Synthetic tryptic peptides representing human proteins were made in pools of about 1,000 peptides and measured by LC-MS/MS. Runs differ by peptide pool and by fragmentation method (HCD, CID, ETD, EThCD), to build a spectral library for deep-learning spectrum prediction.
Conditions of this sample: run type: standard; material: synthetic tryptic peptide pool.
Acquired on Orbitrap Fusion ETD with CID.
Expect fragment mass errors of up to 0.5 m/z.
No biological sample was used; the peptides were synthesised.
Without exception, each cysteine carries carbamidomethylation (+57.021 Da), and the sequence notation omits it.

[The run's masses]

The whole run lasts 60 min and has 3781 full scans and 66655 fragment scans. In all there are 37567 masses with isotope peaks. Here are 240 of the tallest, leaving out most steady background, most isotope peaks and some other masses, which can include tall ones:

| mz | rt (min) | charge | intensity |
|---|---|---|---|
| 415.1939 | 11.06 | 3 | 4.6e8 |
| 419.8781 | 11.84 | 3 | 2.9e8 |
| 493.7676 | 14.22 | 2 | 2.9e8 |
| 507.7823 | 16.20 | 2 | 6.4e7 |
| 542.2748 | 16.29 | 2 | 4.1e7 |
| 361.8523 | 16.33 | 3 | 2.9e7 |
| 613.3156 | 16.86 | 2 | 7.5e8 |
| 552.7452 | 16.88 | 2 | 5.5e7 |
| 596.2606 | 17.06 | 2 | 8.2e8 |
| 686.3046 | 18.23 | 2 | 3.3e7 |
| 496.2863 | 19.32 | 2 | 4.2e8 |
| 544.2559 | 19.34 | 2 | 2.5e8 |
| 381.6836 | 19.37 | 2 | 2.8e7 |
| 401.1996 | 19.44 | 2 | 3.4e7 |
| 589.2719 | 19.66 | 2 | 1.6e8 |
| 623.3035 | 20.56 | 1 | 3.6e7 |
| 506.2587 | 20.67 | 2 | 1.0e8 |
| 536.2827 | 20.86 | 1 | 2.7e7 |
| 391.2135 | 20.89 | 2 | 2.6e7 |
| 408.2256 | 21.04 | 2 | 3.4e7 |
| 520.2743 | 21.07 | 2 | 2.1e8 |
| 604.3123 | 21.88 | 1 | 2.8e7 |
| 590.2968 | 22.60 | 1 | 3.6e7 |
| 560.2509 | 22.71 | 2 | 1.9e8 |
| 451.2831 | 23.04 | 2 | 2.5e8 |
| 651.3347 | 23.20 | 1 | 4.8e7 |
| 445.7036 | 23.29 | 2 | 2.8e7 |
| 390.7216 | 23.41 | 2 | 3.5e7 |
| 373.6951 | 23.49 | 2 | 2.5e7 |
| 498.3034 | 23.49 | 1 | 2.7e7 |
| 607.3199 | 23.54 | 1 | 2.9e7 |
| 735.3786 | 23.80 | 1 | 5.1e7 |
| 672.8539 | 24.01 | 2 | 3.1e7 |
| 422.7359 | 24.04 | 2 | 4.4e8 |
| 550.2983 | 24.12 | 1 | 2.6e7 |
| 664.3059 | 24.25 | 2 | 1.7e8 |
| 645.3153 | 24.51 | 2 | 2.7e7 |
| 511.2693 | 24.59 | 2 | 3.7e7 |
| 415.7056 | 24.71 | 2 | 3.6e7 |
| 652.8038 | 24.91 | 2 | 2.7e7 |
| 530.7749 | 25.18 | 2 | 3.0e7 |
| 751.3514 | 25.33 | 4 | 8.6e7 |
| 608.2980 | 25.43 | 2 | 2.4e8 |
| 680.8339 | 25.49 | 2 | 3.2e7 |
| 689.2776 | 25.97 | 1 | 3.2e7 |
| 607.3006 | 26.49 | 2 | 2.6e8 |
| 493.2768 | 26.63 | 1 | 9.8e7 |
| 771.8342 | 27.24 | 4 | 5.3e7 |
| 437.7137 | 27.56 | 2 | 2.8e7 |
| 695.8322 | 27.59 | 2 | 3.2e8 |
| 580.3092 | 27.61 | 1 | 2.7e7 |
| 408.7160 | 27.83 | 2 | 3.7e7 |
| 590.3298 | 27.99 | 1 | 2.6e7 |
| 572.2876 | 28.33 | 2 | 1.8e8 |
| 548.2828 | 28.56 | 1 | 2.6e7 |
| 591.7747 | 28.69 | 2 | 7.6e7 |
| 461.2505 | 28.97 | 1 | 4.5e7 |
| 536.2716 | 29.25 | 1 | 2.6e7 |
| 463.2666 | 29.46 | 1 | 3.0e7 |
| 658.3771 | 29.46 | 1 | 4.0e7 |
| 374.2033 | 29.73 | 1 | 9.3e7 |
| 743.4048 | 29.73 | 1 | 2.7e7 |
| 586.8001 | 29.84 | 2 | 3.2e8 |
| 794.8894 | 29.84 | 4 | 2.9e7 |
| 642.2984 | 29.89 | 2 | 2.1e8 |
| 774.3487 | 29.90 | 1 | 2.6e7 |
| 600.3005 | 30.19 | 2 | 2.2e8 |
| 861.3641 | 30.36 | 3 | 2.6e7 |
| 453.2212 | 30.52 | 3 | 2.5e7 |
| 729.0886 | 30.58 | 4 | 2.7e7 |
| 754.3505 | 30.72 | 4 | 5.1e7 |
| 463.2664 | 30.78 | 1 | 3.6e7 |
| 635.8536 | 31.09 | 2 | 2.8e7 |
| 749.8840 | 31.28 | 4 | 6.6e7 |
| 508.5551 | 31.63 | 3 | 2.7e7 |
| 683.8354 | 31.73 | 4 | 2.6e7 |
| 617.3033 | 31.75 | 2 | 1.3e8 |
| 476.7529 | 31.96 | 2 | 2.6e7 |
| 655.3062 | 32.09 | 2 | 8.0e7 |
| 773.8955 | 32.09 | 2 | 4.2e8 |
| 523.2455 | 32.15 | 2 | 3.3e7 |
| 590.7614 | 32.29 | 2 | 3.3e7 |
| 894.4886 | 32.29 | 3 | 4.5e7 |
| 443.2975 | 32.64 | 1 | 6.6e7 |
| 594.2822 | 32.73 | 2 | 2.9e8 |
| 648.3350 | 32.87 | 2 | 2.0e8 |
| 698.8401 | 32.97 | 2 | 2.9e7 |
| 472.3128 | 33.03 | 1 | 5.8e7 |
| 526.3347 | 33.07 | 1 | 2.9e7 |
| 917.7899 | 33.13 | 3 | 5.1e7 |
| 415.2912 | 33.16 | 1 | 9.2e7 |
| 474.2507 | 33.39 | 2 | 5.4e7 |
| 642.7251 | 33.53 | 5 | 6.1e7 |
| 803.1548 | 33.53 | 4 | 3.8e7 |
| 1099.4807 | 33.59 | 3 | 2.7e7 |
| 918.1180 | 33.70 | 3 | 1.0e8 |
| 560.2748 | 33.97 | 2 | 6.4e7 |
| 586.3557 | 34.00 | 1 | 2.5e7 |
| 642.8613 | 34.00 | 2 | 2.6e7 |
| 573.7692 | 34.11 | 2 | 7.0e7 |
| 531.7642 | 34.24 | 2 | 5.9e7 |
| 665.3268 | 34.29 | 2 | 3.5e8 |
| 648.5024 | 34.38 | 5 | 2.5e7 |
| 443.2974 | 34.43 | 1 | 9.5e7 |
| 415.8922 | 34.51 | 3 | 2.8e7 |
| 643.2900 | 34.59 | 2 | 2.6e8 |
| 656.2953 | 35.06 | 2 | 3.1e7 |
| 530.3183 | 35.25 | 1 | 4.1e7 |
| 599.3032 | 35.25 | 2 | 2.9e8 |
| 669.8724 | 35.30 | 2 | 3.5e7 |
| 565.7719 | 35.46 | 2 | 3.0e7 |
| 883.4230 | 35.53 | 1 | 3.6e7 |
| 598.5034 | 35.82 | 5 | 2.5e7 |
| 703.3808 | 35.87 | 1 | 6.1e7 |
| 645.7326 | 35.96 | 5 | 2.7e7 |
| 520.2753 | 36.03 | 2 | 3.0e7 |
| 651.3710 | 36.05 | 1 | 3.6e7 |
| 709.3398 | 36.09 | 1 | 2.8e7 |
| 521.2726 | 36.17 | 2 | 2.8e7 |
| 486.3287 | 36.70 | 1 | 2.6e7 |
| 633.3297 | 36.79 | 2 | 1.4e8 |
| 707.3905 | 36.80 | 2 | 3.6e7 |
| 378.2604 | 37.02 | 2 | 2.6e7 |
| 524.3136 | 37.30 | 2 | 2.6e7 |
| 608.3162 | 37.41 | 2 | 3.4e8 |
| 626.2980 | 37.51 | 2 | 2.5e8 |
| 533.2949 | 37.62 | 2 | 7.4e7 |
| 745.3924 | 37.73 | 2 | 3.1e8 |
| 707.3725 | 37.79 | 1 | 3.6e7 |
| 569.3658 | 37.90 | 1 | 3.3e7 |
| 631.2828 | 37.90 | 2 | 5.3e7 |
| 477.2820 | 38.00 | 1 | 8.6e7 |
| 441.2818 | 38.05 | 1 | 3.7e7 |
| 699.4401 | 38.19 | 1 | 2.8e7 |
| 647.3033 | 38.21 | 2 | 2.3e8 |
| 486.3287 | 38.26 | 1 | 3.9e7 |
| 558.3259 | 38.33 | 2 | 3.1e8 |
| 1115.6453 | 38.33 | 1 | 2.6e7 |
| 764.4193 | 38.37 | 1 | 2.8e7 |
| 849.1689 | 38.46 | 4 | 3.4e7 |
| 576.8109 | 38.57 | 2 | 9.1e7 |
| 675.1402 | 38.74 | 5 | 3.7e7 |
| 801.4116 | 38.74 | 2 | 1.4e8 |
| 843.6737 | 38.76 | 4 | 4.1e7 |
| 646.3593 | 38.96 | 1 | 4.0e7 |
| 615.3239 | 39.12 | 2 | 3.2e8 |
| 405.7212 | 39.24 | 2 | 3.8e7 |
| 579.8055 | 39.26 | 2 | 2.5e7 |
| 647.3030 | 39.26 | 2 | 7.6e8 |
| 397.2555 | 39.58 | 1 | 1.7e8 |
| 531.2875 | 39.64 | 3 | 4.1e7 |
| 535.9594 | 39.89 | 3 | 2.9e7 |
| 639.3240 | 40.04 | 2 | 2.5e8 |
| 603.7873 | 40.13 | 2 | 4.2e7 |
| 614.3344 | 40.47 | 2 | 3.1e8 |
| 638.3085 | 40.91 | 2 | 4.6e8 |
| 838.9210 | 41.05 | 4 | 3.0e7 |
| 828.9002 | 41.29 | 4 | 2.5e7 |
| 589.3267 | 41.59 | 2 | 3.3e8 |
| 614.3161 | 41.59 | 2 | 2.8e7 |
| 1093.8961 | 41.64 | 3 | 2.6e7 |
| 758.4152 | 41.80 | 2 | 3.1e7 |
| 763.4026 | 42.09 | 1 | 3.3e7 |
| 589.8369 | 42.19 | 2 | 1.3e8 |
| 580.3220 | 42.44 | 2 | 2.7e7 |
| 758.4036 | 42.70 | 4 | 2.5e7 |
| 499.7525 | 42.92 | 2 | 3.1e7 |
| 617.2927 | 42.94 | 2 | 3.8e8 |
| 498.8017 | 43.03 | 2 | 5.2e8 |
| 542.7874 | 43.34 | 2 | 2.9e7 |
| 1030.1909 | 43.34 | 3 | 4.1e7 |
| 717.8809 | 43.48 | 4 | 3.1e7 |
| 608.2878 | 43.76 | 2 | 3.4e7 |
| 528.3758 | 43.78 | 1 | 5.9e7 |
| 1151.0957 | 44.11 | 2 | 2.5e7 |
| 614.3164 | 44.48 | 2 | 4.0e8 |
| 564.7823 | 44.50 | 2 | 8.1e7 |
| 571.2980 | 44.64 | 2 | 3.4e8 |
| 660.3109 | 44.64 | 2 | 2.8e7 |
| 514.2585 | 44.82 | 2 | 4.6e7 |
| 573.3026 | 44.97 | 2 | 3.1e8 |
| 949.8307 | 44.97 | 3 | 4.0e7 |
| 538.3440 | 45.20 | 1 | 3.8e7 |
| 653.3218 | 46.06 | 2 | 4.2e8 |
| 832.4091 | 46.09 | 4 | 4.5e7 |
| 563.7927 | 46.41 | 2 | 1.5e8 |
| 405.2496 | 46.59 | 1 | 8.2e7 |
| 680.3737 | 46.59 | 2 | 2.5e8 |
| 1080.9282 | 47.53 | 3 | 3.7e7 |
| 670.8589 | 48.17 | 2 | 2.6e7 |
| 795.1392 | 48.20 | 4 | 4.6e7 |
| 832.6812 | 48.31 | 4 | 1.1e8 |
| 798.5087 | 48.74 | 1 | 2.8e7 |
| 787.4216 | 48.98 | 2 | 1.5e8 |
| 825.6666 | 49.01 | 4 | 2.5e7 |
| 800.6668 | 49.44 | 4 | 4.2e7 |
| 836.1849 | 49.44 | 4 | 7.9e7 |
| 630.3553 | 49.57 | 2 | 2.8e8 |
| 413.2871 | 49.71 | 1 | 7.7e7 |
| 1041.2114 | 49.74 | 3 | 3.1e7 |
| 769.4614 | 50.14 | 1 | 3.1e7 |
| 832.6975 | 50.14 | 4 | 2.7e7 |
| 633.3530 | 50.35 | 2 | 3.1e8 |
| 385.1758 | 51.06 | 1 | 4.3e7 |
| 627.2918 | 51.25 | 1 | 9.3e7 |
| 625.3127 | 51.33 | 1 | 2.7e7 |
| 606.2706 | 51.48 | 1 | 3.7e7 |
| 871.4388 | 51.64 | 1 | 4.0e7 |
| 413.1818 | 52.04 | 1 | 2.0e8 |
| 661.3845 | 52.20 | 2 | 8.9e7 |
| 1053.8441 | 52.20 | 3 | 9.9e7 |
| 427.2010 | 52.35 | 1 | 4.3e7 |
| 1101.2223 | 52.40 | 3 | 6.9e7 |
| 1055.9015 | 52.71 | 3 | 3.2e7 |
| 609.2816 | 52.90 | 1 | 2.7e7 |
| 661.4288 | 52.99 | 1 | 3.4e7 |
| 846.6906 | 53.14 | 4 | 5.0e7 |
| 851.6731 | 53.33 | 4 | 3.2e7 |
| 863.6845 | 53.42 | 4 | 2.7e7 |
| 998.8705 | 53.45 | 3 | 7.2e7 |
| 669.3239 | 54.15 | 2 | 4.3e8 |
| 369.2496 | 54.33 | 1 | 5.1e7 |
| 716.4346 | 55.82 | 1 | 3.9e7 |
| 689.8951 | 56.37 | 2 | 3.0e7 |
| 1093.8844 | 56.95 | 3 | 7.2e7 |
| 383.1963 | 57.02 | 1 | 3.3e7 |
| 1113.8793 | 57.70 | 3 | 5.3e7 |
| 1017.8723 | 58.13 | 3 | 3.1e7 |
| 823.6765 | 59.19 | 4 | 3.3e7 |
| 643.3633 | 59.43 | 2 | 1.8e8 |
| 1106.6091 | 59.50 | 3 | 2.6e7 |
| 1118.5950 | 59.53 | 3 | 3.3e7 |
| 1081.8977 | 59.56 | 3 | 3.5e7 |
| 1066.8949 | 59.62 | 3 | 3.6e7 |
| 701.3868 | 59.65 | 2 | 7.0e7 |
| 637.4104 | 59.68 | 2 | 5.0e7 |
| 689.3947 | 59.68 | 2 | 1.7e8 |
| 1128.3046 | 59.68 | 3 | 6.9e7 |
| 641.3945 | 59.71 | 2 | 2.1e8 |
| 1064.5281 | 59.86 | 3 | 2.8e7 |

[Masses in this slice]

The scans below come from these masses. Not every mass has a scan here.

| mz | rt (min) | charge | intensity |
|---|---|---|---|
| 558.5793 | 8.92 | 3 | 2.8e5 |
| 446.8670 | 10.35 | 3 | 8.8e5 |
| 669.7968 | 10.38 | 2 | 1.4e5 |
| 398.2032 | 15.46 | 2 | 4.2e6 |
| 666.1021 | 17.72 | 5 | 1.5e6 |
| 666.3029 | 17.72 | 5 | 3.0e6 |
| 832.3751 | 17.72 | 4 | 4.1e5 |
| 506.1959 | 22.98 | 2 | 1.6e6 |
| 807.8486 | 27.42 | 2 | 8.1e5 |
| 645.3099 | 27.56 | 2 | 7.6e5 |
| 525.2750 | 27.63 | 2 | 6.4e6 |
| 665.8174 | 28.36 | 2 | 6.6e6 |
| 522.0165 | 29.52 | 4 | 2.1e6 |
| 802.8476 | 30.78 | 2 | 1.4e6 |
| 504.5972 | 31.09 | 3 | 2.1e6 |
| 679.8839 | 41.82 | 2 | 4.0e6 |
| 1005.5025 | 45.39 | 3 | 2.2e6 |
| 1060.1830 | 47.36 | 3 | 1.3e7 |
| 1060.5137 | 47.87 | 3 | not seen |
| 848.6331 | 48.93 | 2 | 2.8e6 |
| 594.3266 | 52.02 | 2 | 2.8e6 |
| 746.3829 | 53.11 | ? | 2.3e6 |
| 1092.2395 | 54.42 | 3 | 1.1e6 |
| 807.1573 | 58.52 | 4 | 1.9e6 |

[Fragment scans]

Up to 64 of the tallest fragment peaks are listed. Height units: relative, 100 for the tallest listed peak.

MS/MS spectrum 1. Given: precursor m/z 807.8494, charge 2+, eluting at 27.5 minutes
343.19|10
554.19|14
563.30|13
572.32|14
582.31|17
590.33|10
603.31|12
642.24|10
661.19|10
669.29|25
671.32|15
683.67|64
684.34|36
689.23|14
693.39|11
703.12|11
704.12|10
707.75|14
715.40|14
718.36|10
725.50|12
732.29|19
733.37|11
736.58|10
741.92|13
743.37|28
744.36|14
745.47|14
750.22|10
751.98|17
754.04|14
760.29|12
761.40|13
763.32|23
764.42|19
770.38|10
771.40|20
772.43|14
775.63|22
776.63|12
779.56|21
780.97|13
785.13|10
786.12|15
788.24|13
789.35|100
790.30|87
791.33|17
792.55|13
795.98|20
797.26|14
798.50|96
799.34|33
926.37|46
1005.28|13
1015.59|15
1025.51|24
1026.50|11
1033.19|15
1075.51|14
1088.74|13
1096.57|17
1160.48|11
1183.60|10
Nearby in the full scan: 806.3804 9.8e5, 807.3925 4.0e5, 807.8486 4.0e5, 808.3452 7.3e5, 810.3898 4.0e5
Labelled peaks: 343.19 b3-H2O+; 572.32 b6-H2O+; 582.31 y4+; 590.33 b6+; 669.29 y5+; 671.32 b7-H2O+; 689.23 b7+; 743.37 y13++; 797.26 y6+; 798.50 prec-H2O++; 926.37 y7+; 1025.51 y8+; 1026.50 y8+ isotope; 1096.57 y9+; 1183.60 y10+
First choice: EACASAVEQSFQCK (near certain)

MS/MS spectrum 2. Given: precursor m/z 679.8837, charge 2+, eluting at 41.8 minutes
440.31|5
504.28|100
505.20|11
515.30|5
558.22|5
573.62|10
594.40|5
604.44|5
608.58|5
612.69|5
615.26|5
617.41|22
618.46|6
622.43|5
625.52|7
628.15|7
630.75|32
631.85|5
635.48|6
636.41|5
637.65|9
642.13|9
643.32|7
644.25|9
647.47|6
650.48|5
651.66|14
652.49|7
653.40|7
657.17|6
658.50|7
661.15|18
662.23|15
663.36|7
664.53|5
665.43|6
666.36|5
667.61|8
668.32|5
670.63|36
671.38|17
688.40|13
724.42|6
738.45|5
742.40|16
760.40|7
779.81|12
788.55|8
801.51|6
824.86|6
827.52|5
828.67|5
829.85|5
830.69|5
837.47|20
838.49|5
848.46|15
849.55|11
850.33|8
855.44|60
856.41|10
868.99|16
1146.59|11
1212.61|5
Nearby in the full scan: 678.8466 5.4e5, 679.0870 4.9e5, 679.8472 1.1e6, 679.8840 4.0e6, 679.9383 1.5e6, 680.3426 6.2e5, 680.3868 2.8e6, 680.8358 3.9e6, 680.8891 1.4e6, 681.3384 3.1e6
Labelled peaks: 504.28 y4+; 505.20 y4+ isotope; 558.22 b5+; 617.41 y5+; 618.46 y5+ isotope; 653.40 b6-H2O+; 670.63 prec-H2O++; 688.40 y6+; 724.42 b7-H2O+; 742.40 b7+; 801.51 y7+; 827.52 a8+; 837.47 b8-H2O+; 838.49 b8-H2O+ isotope; 855.44 b8+; 856.41 b8+ isotope; 1146.59 y10+; 1212.61 b11+
First choice: LVTEDIALPLM[+15.9949]K (near certain)

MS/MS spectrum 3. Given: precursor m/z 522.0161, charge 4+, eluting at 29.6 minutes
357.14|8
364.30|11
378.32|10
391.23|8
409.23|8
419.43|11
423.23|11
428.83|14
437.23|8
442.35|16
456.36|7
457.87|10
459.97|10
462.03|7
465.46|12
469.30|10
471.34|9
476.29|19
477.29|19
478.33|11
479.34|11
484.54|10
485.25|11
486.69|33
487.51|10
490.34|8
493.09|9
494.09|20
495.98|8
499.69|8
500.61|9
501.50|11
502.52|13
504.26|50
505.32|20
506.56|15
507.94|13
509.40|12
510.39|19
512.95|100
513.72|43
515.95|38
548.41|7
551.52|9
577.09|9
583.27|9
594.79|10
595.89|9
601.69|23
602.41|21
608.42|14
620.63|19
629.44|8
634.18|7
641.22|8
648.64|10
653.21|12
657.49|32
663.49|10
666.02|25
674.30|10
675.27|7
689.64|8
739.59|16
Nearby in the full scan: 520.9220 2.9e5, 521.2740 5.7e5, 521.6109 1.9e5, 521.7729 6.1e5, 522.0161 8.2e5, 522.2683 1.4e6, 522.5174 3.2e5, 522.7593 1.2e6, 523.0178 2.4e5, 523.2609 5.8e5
Labelled peaks: 486.69 y9++; 548.41 b9-H2O++; 551.52 y10++; 608.42 b5+; 666.02 y12++; 674.30 y6+; 739.59 y13++
First choice: PELHMFQTEGKIGNQVEK (near certain)

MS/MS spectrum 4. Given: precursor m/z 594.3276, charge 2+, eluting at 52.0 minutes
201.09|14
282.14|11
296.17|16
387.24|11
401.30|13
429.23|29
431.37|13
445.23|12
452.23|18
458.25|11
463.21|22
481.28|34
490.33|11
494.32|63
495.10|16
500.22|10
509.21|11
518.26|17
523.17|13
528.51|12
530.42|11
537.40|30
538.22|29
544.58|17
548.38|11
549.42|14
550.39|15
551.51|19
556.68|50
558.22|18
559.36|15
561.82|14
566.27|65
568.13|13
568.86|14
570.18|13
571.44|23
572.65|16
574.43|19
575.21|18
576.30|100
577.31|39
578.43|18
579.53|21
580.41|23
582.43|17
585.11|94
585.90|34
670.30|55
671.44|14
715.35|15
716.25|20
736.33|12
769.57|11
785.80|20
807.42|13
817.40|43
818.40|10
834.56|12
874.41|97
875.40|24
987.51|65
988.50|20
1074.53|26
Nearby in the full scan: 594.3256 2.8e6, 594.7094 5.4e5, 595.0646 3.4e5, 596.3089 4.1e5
Labelled peaks: 201.09 b2+; 296.17 b3-H2O+; 452.23 y4+; 490.33 a5+; 494.32 y9++; 500.22 b5-H2O+; 518.26 b5+; 585.11 prec-H2O++; 670.30 y6+; 671.44 y6+ isotope; 736.33 b7+; 817.40 y7+; 818.40 y7+ isotope; 874.41 y8+; 875.40 y8+ isotope; 987.51 y9+; 988.50 y9+ isotope; 1074.53 y10+
First choice: ISLGFAFFGTK (near certain)

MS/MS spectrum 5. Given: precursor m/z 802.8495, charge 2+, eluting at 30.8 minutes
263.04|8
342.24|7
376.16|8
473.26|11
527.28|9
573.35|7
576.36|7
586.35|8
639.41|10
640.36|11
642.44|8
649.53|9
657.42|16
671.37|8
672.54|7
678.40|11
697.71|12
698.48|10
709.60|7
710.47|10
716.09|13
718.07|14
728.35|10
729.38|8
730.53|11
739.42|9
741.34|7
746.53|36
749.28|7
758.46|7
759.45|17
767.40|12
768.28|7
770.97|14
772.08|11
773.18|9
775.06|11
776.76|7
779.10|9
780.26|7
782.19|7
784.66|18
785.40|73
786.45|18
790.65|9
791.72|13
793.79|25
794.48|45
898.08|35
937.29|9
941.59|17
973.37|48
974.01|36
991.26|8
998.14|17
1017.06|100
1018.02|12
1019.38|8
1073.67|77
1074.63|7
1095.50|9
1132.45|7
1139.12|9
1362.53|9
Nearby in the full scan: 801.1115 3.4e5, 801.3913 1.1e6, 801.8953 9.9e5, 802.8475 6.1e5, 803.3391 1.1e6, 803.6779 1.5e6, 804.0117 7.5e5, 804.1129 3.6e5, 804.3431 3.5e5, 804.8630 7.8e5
Labelled peaks: 342.24 y3+; 473.26 y4+; 573.35 b5+; 586.35 y5+; 639.41 y6-H2O+; 657.42 y6+; 697.71 y12++; 746.53 y13++; 758.46 y7+; 793.79 prec-H2O++; 991.26 a9+; 1019.38 b9+; 1132.45 b10+; 1362.53 b12+
First choice: LPCSDNCTALMVSH (near certain)

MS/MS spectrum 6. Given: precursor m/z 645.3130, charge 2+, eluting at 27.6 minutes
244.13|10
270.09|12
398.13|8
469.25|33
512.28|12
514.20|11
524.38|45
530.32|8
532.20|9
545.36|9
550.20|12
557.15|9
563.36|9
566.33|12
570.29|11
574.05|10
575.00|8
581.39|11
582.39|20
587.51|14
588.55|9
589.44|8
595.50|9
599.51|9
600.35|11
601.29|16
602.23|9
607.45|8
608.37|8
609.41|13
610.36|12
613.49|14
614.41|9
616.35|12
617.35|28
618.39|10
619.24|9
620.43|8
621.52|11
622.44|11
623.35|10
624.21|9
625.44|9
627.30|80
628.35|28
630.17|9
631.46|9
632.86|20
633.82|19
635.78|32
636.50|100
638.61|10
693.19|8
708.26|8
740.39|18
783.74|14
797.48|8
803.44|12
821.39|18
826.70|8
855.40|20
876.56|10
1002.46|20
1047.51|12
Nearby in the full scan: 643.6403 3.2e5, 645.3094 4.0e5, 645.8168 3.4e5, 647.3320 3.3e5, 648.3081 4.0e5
Labelled peaks: no assignments
First choice: unknown

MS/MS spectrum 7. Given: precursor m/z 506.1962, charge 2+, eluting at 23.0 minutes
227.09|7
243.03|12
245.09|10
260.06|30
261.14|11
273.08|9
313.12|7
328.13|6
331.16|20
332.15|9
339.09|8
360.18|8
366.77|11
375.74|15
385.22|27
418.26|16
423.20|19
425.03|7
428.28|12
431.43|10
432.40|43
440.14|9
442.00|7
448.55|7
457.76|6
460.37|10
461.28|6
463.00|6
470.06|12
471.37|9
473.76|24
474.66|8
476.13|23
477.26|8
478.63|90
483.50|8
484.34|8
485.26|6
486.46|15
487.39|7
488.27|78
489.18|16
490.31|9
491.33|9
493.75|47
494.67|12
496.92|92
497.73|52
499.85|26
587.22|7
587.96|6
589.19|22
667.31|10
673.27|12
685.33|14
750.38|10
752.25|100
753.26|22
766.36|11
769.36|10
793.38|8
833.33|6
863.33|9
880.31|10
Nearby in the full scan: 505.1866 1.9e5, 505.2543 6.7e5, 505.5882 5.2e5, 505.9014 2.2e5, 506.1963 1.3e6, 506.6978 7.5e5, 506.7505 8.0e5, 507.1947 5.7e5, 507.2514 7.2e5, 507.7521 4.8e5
Labelled peaks: 243.03 b2-NH3+; 260.06 b2+; 339.09 y2+; 423.20 b3+; 476.13 y3+; 477.26 y3+ isotope; 496.92 prec-H2O++; 589.19 y4+; 673.27 b5+; 752.25 y5+; 753.26 y5+ isotope; 833.33 b6+; 863.33 y6-NH3+; 880.31 y6+
First choice: MQYLHCC (near certain)

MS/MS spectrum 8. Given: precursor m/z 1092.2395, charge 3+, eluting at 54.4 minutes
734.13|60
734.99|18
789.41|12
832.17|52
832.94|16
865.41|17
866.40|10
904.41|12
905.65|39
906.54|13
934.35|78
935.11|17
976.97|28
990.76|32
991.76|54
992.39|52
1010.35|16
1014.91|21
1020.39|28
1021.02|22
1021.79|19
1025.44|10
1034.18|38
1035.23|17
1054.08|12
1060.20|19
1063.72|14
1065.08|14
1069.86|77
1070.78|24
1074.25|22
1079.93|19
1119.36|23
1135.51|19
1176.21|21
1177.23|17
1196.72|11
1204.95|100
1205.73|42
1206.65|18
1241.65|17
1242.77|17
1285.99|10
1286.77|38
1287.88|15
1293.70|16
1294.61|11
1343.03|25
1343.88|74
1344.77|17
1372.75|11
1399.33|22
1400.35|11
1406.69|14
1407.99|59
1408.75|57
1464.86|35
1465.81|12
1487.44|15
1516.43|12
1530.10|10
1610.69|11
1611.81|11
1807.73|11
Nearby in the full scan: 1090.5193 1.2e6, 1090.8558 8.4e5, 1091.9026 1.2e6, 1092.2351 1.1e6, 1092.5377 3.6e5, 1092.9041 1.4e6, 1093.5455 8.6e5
Labelled peaks: 734.13 y13++; 789.41 y7+; 832.17 y15++; 865.41 b7+; 866.40 b7+ isotope; 904.41 b8-H2O+ or b17++; 905.65 y16++; 934.35 y17++; 990.76 y18++; 1020.39 y28+++; 1034.18 y19++; 1065.08 b20++; 1069.86 y20++; 1119.36 y21++; 1135.51 b10+; 1176.21 y22++; 1204.95 y23++; 1241.65 y11+; 1285.99 b24++ or y24++; 1293.70 b12+; 1294.61 b12+ isotope; 1406.69 b13+ or b26++; 1407.99 y26++; 1530.10 y28++; 1610.69 b15+; 1611.81 b15+ isotope
First choice: DVMLENYGNVASLGFPVPKPELISQLEQGK picked at isotope +2 (near certain)

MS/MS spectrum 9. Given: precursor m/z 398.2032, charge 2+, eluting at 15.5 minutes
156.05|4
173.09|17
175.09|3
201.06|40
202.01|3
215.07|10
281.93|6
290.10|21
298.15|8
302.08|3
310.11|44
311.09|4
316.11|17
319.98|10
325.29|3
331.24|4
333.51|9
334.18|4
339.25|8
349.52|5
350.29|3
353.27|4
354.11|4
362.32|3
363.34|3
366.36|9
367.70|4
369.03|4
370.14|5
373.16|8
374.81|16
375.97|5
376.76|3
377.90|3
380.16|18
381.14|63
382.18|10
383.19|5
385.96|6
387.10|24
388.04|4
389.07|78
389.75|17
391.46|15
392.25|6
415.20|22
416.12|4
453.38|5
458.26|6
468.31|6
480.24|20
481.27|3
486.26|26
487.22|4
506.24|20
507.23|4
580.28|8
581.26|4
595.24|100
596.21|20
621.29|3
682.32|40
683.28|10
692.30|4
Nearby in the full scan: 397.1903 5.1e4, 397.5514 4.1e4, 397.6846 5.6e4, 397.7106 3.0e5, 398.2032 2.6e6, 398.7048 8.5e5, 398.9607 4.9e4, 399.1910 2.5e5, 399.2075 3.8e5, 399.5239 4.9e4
Labelled peaks: 156.05 y1+; 173.09 a2+; 201.06 b2+; 310.11 y3+; 316.11 b3+; 381.14 y4+; 382.18 y4+ isotope; 389.07 prec-H2O++; 415.20 b4+; 416.12 b4+ isotope; 458.26 a5+; 468.31 b5-H2O+; 480.24 y5+; 481.27 y5+ isotope; 486.26 b5+; 487.22 b5+ isotope; 595.24 y6+; 596.21 y6+ isotope; 682.32 y7+; 683.28 y7+ isotope
First choice: ISDVAGPH (near certain)

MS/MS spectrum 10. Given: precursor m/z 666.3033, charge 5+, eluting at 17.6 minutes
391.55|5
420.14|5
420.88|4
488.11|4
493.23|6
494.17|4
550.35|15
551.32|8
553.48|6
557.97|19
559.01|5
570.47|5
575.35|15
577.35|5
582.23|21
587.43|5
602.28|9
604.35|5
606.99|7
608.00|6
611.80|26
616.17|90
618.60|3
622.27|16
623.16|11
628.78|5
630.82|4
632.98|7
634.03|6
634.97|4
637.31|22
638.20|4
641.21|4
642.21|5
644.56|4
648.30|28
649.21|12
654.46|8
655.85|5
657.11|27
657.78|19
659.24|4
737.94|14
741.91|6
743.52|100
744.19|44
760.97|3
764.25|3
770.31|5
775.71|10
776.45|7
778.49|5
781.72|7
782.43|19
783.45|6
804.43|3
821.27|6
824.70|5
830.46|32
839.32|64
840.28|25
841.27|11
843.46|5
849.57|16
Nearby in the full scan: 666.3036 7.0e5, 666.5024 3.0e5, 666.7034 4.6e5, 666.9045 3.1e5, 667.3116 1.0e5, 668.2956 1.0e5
Labelled peaks: 493.23 y4+; 550.35 y9++; 604.35 y5-H2O+; 622.27 y5+; 743.52 b20+++; 782.43 y6+; 783.45 y6+ isotope; 830.46 b22+++; 839.32 y7+; 840.28 y7+ isotope
First choice: NSSYVHSSLHRHIISHSGNNPYGCEECGK picked at isotope +1 (very likely)

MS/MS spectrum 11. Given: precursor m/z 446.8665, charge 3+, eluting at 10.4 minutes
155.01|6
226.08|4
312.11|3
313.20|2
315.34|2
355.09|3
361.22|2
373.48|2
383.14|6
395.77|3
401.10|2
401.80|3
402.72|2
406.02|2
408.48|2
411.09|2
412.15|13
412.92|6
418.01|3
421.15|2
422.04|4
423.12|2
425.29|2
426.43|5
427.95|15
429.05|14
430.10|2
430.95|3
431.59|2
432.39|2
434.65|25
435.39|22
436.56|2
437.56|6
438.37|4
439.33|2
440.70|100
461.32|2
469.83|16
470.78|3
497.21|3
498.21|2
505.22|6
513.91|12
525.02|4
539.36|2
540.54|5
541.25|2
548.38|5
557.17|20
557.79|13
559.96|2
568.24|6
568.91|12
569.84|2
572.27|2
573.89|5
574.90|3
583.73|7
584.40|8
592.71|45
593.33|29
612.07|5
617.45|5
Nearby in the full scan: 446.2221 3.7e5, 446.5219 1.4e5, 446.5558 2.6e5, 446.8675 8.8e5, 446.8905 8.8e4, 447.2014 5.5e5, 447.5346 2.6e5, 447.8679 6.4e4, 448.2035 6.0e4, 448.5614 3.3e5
Labelled peaks: 155.01 b2+; 226.08 b3+; 412.15 b12+++; 427.95 y12+++; 440.70 prec-H2O+++; 469.83 b9++; 513.91 y9++; 557.17 y10++; 592.71 y11++
First choice: GPASSHCQLAHSS (near certain)

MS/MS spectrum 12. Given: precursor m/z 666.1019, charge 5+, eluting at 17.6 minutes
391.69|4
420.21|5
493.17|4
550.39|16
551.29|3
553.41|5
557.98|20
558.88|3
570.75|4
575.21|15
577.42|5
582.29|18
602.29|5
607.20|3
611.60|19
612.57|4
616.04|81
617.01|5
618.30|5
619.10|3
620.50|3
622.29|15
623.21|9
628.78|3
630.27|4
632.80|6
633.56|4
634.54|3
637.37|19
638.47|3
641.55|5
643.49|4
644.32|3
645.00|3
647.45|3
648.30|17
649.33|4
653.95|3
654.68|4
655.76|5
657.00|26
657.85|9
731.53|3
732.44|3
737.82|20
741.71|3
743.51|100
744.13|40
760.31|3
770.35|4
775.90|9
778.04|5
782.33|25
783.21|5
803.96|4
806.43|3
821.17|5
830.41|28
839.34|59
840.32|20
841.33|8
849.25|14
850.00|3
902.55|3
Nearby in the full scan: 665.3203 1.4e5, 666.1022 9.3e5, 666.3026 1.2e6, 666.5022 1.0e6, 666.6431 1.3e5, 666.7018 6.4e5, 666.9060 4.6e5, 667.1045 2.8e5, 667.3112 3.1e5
Labelled peaks: 493.17 y4+; 550.39 y9++; 622.29 y5+; 743.51 b20+++; 775.90 b21+++; 782.33 y6+; 783.21 y6+ isotope; 830.41 b22+++; 839.34 y7+; 840.32 y7+ isotope; 849.25 b23+++
First choice: NSSYVHSSLHRHIISHSGNNPYGCEECGK (very likely)

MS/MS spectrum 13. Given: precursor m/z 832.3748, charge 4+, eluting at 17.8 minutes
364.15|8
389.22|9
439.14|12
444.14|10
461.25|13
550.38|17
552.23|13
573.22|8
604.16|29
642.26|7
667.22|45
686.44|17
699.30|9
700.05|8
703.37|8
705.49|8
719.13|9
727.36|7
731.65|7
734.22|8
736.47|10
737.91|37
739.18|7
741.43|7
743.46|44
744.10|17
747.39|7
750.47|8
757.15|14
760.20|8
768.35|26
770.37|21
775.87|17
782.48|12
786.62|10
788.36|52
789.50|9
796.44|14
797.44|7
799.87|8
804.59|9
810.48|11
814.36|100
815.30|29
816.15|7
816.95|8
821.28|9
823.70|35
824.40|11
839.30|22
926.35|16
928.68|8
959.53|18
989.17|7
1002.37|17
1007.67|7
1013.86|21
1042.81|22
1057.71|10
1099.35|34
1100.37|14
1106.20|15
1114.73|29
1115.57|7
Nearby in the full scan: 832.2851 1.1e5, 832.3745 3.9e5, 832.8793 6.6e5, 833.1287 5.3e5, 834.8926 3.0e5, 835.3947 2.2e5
The same neutral mass as scan 12, at another charge and at about the same time. The peaks in common include scan 12's b20+++, y6+, y7+ and y9++.
Labelled peaks: 364.15 y3+; 550.38 y9++; 703.37 b12++; 736.47 y13++; 739.18 y19+++; 743.46 b20+++; 747.39 a7+; 760.20 b13++; 782.48 y6+; 821.28 y7-H2O+; 839.30 y7+; 926.35 y24+++; 928.68 b16++; 1002.37 y8+; 1042.81 y27+++; 1057.71 b19++; 1099.35 y9+; 1100.37 y9+ isotope; 1114.73 b20++
First choice: NSSYVHSSLHRHIISHSGNNPYGCEECGK (near certain)

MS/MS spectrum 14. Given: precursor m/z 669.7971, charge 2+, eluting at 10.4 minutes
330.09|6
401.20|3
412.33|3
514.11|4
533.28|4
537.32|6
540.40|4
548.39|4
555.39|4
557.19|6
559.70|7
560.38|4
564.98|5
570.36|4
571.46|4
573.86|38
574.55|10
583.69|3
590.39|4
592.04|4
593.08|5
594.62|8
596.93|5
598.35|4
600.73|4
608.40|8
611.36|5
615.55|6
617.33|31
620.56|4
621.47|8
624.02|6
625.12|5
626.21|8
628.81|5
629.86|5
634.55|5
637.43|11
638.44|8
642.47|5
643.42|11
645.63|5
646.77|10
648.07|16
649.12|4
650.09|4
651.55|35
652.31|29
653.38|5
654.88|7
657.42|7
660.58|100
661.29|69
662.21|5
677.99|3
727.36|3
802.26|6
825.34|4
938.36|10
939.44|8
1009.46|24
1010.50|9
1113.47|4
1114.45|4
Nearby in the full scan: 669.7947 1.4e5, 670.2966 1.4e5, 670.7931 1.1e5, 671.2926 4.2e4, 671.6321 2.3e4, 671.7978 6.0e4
Labelled peaks: 330.09 y3+; 401.20 y4+; 537.32 b6+; 573.86 b11++; 617.33 b12++; 642.47 y6+; 660.58 prec-H2O++; 802.26 y7+; 825.34 b8+; 938.36 b9+; 1009.46 b10+; 1010.50 b10+ isotope; 1113.47 y10+
First choice: GPASSHCQLAHSS (near certain)

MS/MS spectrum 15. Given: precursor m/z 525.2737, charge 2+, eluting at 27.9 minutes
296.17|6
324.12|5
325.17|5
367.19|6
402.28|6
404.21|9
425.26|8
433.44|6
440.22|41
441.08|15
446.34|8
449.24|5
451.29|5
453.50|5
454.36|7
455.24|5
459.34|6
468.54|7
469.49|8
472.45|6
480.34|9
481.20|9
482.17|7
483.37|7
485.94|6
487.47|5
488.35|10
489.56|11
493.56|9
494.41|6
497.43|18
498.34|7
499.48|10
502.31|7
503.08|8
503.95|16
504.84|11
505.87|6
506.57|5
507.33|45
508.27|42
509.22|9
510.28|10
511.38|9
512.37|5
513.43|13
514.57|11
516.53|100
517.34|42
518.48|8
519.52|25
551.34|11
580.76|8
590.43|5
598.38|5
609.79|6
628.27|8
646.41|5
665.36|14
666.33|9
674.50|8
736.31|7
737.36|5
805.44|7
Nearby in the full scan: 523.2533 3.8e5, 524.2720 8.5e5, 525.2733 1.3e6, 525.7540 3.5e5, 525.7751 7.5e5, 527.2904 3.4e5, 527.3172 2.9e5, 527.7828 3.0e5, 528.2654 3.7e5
Labelled peaks: 296.17 b3-H2O+; 367.19 b4-H2O+; 404.21 y3+; 499.48 b5+; 516.53 prec-H2O++; 551.34 y4+; 628.27 b6-H2O+; 646.41 b6+; 665.36 y5+; 736.31 y6+
First choice: EALANFTQR (near certain)

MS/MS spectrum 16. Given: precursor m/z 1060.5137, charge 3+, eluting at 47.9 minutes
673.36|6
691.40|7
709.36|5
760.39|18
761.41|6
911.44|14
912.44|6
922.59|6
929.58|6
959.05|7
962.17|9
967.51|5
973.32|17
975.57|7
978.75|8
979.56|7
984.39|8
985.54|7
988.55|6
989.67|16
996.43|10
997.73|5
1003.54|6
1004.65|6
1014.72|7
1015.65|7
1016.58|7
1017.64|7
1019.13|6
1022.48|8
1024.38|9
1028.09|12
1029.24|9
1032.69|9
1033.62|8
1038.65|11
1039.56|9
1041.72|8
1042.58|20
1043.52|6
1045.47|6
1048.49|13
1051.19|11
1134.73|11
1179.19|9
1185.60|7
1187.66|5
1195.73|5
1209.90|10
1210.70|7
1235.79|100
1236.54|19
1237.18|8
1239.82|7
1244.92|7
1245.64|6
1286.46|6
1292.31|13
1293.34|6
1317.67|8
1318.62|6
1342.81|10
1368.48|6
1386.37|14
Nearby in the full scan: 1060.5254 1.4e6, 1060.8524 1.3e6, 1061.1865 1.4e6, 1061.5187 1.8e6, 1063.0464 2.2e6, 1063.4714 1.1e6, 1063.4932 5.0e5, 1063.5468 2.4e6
Labelled peaks: 691.40 b6-H2O+; 760.39 y8+; 761.41 y8+ isotope; 989.67 b17-H2O++; 1003.54 b10-H2O+; 1209.90 b21++; 1235.79 y23++; 1292.31 y24++; 1342.81 y25++; 1386.37 y26++
First choice: FFLSTLPASGECQWHYANPLVPSSSSPAK picked at isotope +1 (toss-up)

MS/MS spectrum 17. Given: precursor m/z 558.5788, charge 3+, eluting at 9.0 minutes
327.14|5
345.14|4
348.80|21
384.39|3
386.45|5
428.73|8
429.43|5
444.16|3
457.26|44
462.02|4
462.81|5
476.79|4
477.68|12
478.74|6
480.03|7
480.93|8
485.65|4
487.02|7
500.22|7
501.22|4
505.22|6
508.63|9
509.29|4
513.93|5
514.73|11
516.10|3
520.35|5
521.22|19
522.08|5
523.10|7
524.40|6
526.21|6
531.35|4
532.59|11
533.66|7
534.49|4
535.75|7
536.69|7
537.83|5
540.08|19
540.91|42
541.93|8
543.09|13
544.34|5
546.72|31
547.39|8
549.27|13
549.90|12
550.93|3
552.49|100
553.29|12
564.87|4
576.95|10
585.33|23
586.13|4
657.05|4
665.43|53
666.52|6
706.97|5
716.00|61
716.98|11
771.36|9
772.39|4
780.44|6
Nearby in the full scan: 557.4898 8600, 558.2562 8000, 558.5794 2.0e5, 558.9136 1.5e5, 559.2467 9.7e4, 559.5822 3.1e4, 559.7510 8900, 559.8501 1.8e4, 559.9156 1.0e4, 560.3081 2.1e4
Labelled peaks: 345.14 b4+; 348.80 y6++; 457.26 y8++; 477.68 y12+++; 505.22 b5+; 521.22 y9++; 552.49 prec-H2O+++; 585.33 y10++; 665.43 y11++; 716.00 y12++; 771.36 y13-H2O++
First choice: GGETCQQGCPGRNPR (near certain)

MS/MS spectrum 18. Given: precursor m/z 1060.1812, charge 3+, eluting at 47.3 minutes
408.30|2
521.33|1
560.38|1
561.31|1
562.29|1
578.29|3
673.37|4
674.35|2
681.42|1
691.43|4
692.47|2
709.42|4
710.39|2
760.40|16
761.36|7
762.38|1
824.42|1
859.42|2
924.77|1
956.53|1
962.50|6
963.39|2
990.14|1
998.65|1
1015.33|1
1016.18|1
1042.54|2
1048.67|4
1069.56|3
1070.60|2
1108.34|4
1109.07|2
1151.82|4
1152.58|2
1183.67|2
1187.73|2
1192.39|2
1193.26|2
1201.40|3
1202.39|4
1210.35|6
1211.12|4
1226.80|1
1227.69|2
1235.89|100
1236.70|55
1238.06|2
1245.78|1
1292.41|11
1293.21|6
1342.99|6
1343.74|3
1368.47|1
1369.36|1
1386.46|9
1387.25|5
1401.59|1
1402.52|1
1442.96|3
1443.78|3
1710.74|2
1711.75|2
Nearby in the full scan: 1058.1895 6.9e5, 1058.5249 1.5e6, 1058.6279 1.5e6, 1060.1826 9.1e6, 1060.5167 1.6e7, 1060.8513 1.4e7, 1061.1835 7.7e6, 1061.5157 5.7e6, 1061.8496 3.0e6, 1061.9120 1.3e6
Labelled peaks: 578.29 b5-H2O+; 691.43 b6-H2O+; 692.47 b6-H2O+ isotope; 760.40 y8+; 761.36 y8+ isotope; 1069.56 y11+; 1070.60 y11+ isotope; 1108.34 y20++; 1210.35 b21++; 1235.89 y23++; 1292.41 y24++; 1342.99 y25++; 1386.46 y26++; 1442.96 y27++
First choice: FFLSTLPASGECQWHYANPLVPSSSSPAK (very likely)

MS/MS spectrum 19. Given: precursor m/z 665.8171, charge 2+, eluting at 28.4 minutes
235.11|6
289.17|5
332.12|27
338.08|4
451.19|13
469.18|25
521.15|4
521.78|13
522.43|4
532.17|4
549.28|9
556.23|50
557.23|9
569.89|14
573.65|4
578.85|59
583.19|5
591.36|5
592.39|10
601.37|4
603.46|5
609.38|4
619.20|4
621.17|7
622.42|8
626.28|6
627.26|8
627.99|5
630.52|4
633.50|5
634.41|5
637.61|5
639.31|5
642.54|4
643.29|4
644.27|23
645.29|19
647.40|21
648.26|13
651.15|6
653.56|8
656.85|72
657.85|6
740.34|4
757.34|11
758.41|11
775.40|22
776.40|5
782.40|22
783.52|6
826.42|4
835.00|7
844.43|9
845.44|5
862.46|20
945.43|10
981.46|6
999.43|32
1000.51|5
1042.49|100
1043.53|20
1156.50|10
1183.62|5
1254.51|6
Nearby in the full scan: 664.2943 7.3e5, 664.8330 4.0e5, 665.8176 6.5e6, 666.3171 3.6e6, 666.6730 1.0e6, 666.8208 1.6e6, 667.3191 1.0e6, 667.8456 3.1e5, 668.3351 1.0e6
Labelled peaks: 235.11 y2+; 289.17 b3+; 332.12 y3+; 451.19 y4-H2O+; 469.18 y4+; 521.15 a5+; 521.78 y9++; 532.17 b5-NH3+; 549.28 b5+; 556.23 y5+; 557.23 y5+ isotope; 569.89 y10-H2O++; 578.85 y10++; 592.39 b11++; 622.42 y11++; 644.27 b6-H2O+; 656.85 prec-H2O++; 757.34 b7-H2O+; 775.40 b7+; 776.40 b7+ isotope; 782.40 y7+; 783.52 y7+ isotope; 844.43 b8-H2O+; 862.46 b8+; 945.43 y8+; 981.46 b9-H2O+; 999.43 b9+; 1000.51 b9+ isotope; 1042.49 y9+; 1043.53 y9+ isotope; 1156.50 y10+; 1183.62 b11+
First choice: SSNPYLLSHPSE (near certain)

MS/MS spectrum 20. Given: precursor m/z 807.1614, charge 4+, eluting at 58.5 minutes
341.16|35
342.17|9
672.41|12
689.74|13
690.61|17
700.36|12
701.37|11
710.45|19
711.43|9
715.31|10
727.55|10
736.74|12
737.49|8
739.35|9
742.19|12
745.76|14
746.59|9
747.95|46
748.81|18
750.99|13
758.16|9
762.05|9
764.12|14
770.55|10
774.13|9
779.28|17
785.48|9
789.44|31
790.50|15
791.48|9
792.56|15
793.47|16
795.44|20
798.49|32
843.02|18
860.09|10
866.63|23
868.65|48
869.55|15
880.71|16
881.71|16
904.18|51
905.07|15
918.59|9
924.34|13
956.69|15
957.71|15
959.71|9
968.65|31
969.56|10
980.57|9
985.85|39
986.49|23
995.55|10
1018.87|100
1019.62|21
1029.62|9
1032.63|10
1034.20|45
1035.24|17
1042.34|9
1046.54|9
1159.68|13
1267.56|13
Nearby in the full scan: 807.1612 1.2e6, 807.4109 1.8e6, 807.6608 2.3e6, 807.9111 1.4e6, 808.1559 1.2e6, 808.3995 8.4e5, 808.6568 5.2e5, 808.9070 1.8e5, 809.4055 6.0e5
Labelled peaks: 341.16 y3+; 700.36 b7+; 710.45 b13++; 727.55 y19+++; 745.76 b14++; 747.95 y13++; 843.02 y22+++; 866.63 b16++; 868.65 y15++; 880.71 y23+++; 904.18 y16++; 924.34 b17++ or b25+++; 959.71 b9+ or y17-H2O++; 968.65 y17++; 985.85 y26+++; 1018.87 y27+++; 1029.62 b10-NH3+; 1034.20 y18++; 1046.54 b10+; 1159.68 b11+
First choice: TAVSDILKMSLMEAQIDTNVEHMIVDPPK (near certain)

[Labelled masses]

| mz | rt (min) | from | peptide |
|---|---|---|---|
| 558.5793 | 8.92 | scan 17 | GGETCQQGCPGRNPR |
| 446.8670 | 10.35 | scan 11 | GPASSHCQLAHSS |
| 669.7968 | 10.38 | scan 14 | GPASSHCQLAHSS |
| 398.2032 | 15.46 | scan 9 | ISDVAGPH |
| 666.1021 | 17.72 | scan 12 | NSSYVHSSLHRHIISHSGNNPYGCEECGK |
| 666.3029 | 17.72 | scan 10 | NSSYVHSSLHRHIISHSGNNPYGCEECGK picked at isotope +1 |
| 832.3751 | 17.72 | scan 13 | NSSYVHSSLHRHIISHSGNNPYGCEECGK |
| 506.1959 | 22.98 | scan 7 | MQYLHCC |
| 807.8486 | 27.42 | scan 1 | EACASAVEQSFQCK |
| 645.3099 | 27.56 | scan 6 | unknown |
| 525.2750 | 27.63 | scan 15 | EALANFTQR |
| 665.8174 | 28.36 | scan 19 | SSNPYLLSHPSE |
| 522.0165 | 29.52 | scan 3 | PELHMFQTEGKIGNQVEK |
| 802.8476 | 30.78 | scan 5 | LPCSDNCTALMVSH |
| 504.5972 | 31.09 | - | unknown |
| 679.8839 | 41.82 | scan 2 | LVTEDIALPLM[+15.9949]K |
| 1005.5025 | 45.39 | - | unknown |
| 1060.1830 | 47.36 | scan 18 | FFLSTLPASGECQWHYANPLVPSSSSPAK |
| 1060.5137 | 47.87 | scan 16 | FFLSTLPASGECQWHYANPLVPSSSSPAK picked at isotope +1 (uncertain) |
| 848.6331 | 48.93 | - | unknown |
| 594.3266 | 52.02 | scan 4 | ISLGFAFFGTK |
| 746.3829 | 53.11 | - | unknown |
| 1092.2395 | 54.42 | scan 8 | DVMLENYGNVASLGFPVPKPELISQLEQGK picked at isotope +2 |
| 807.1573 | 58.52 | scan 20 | TAVSDILKMSLMEAQIDTNVEHMIVDPPK |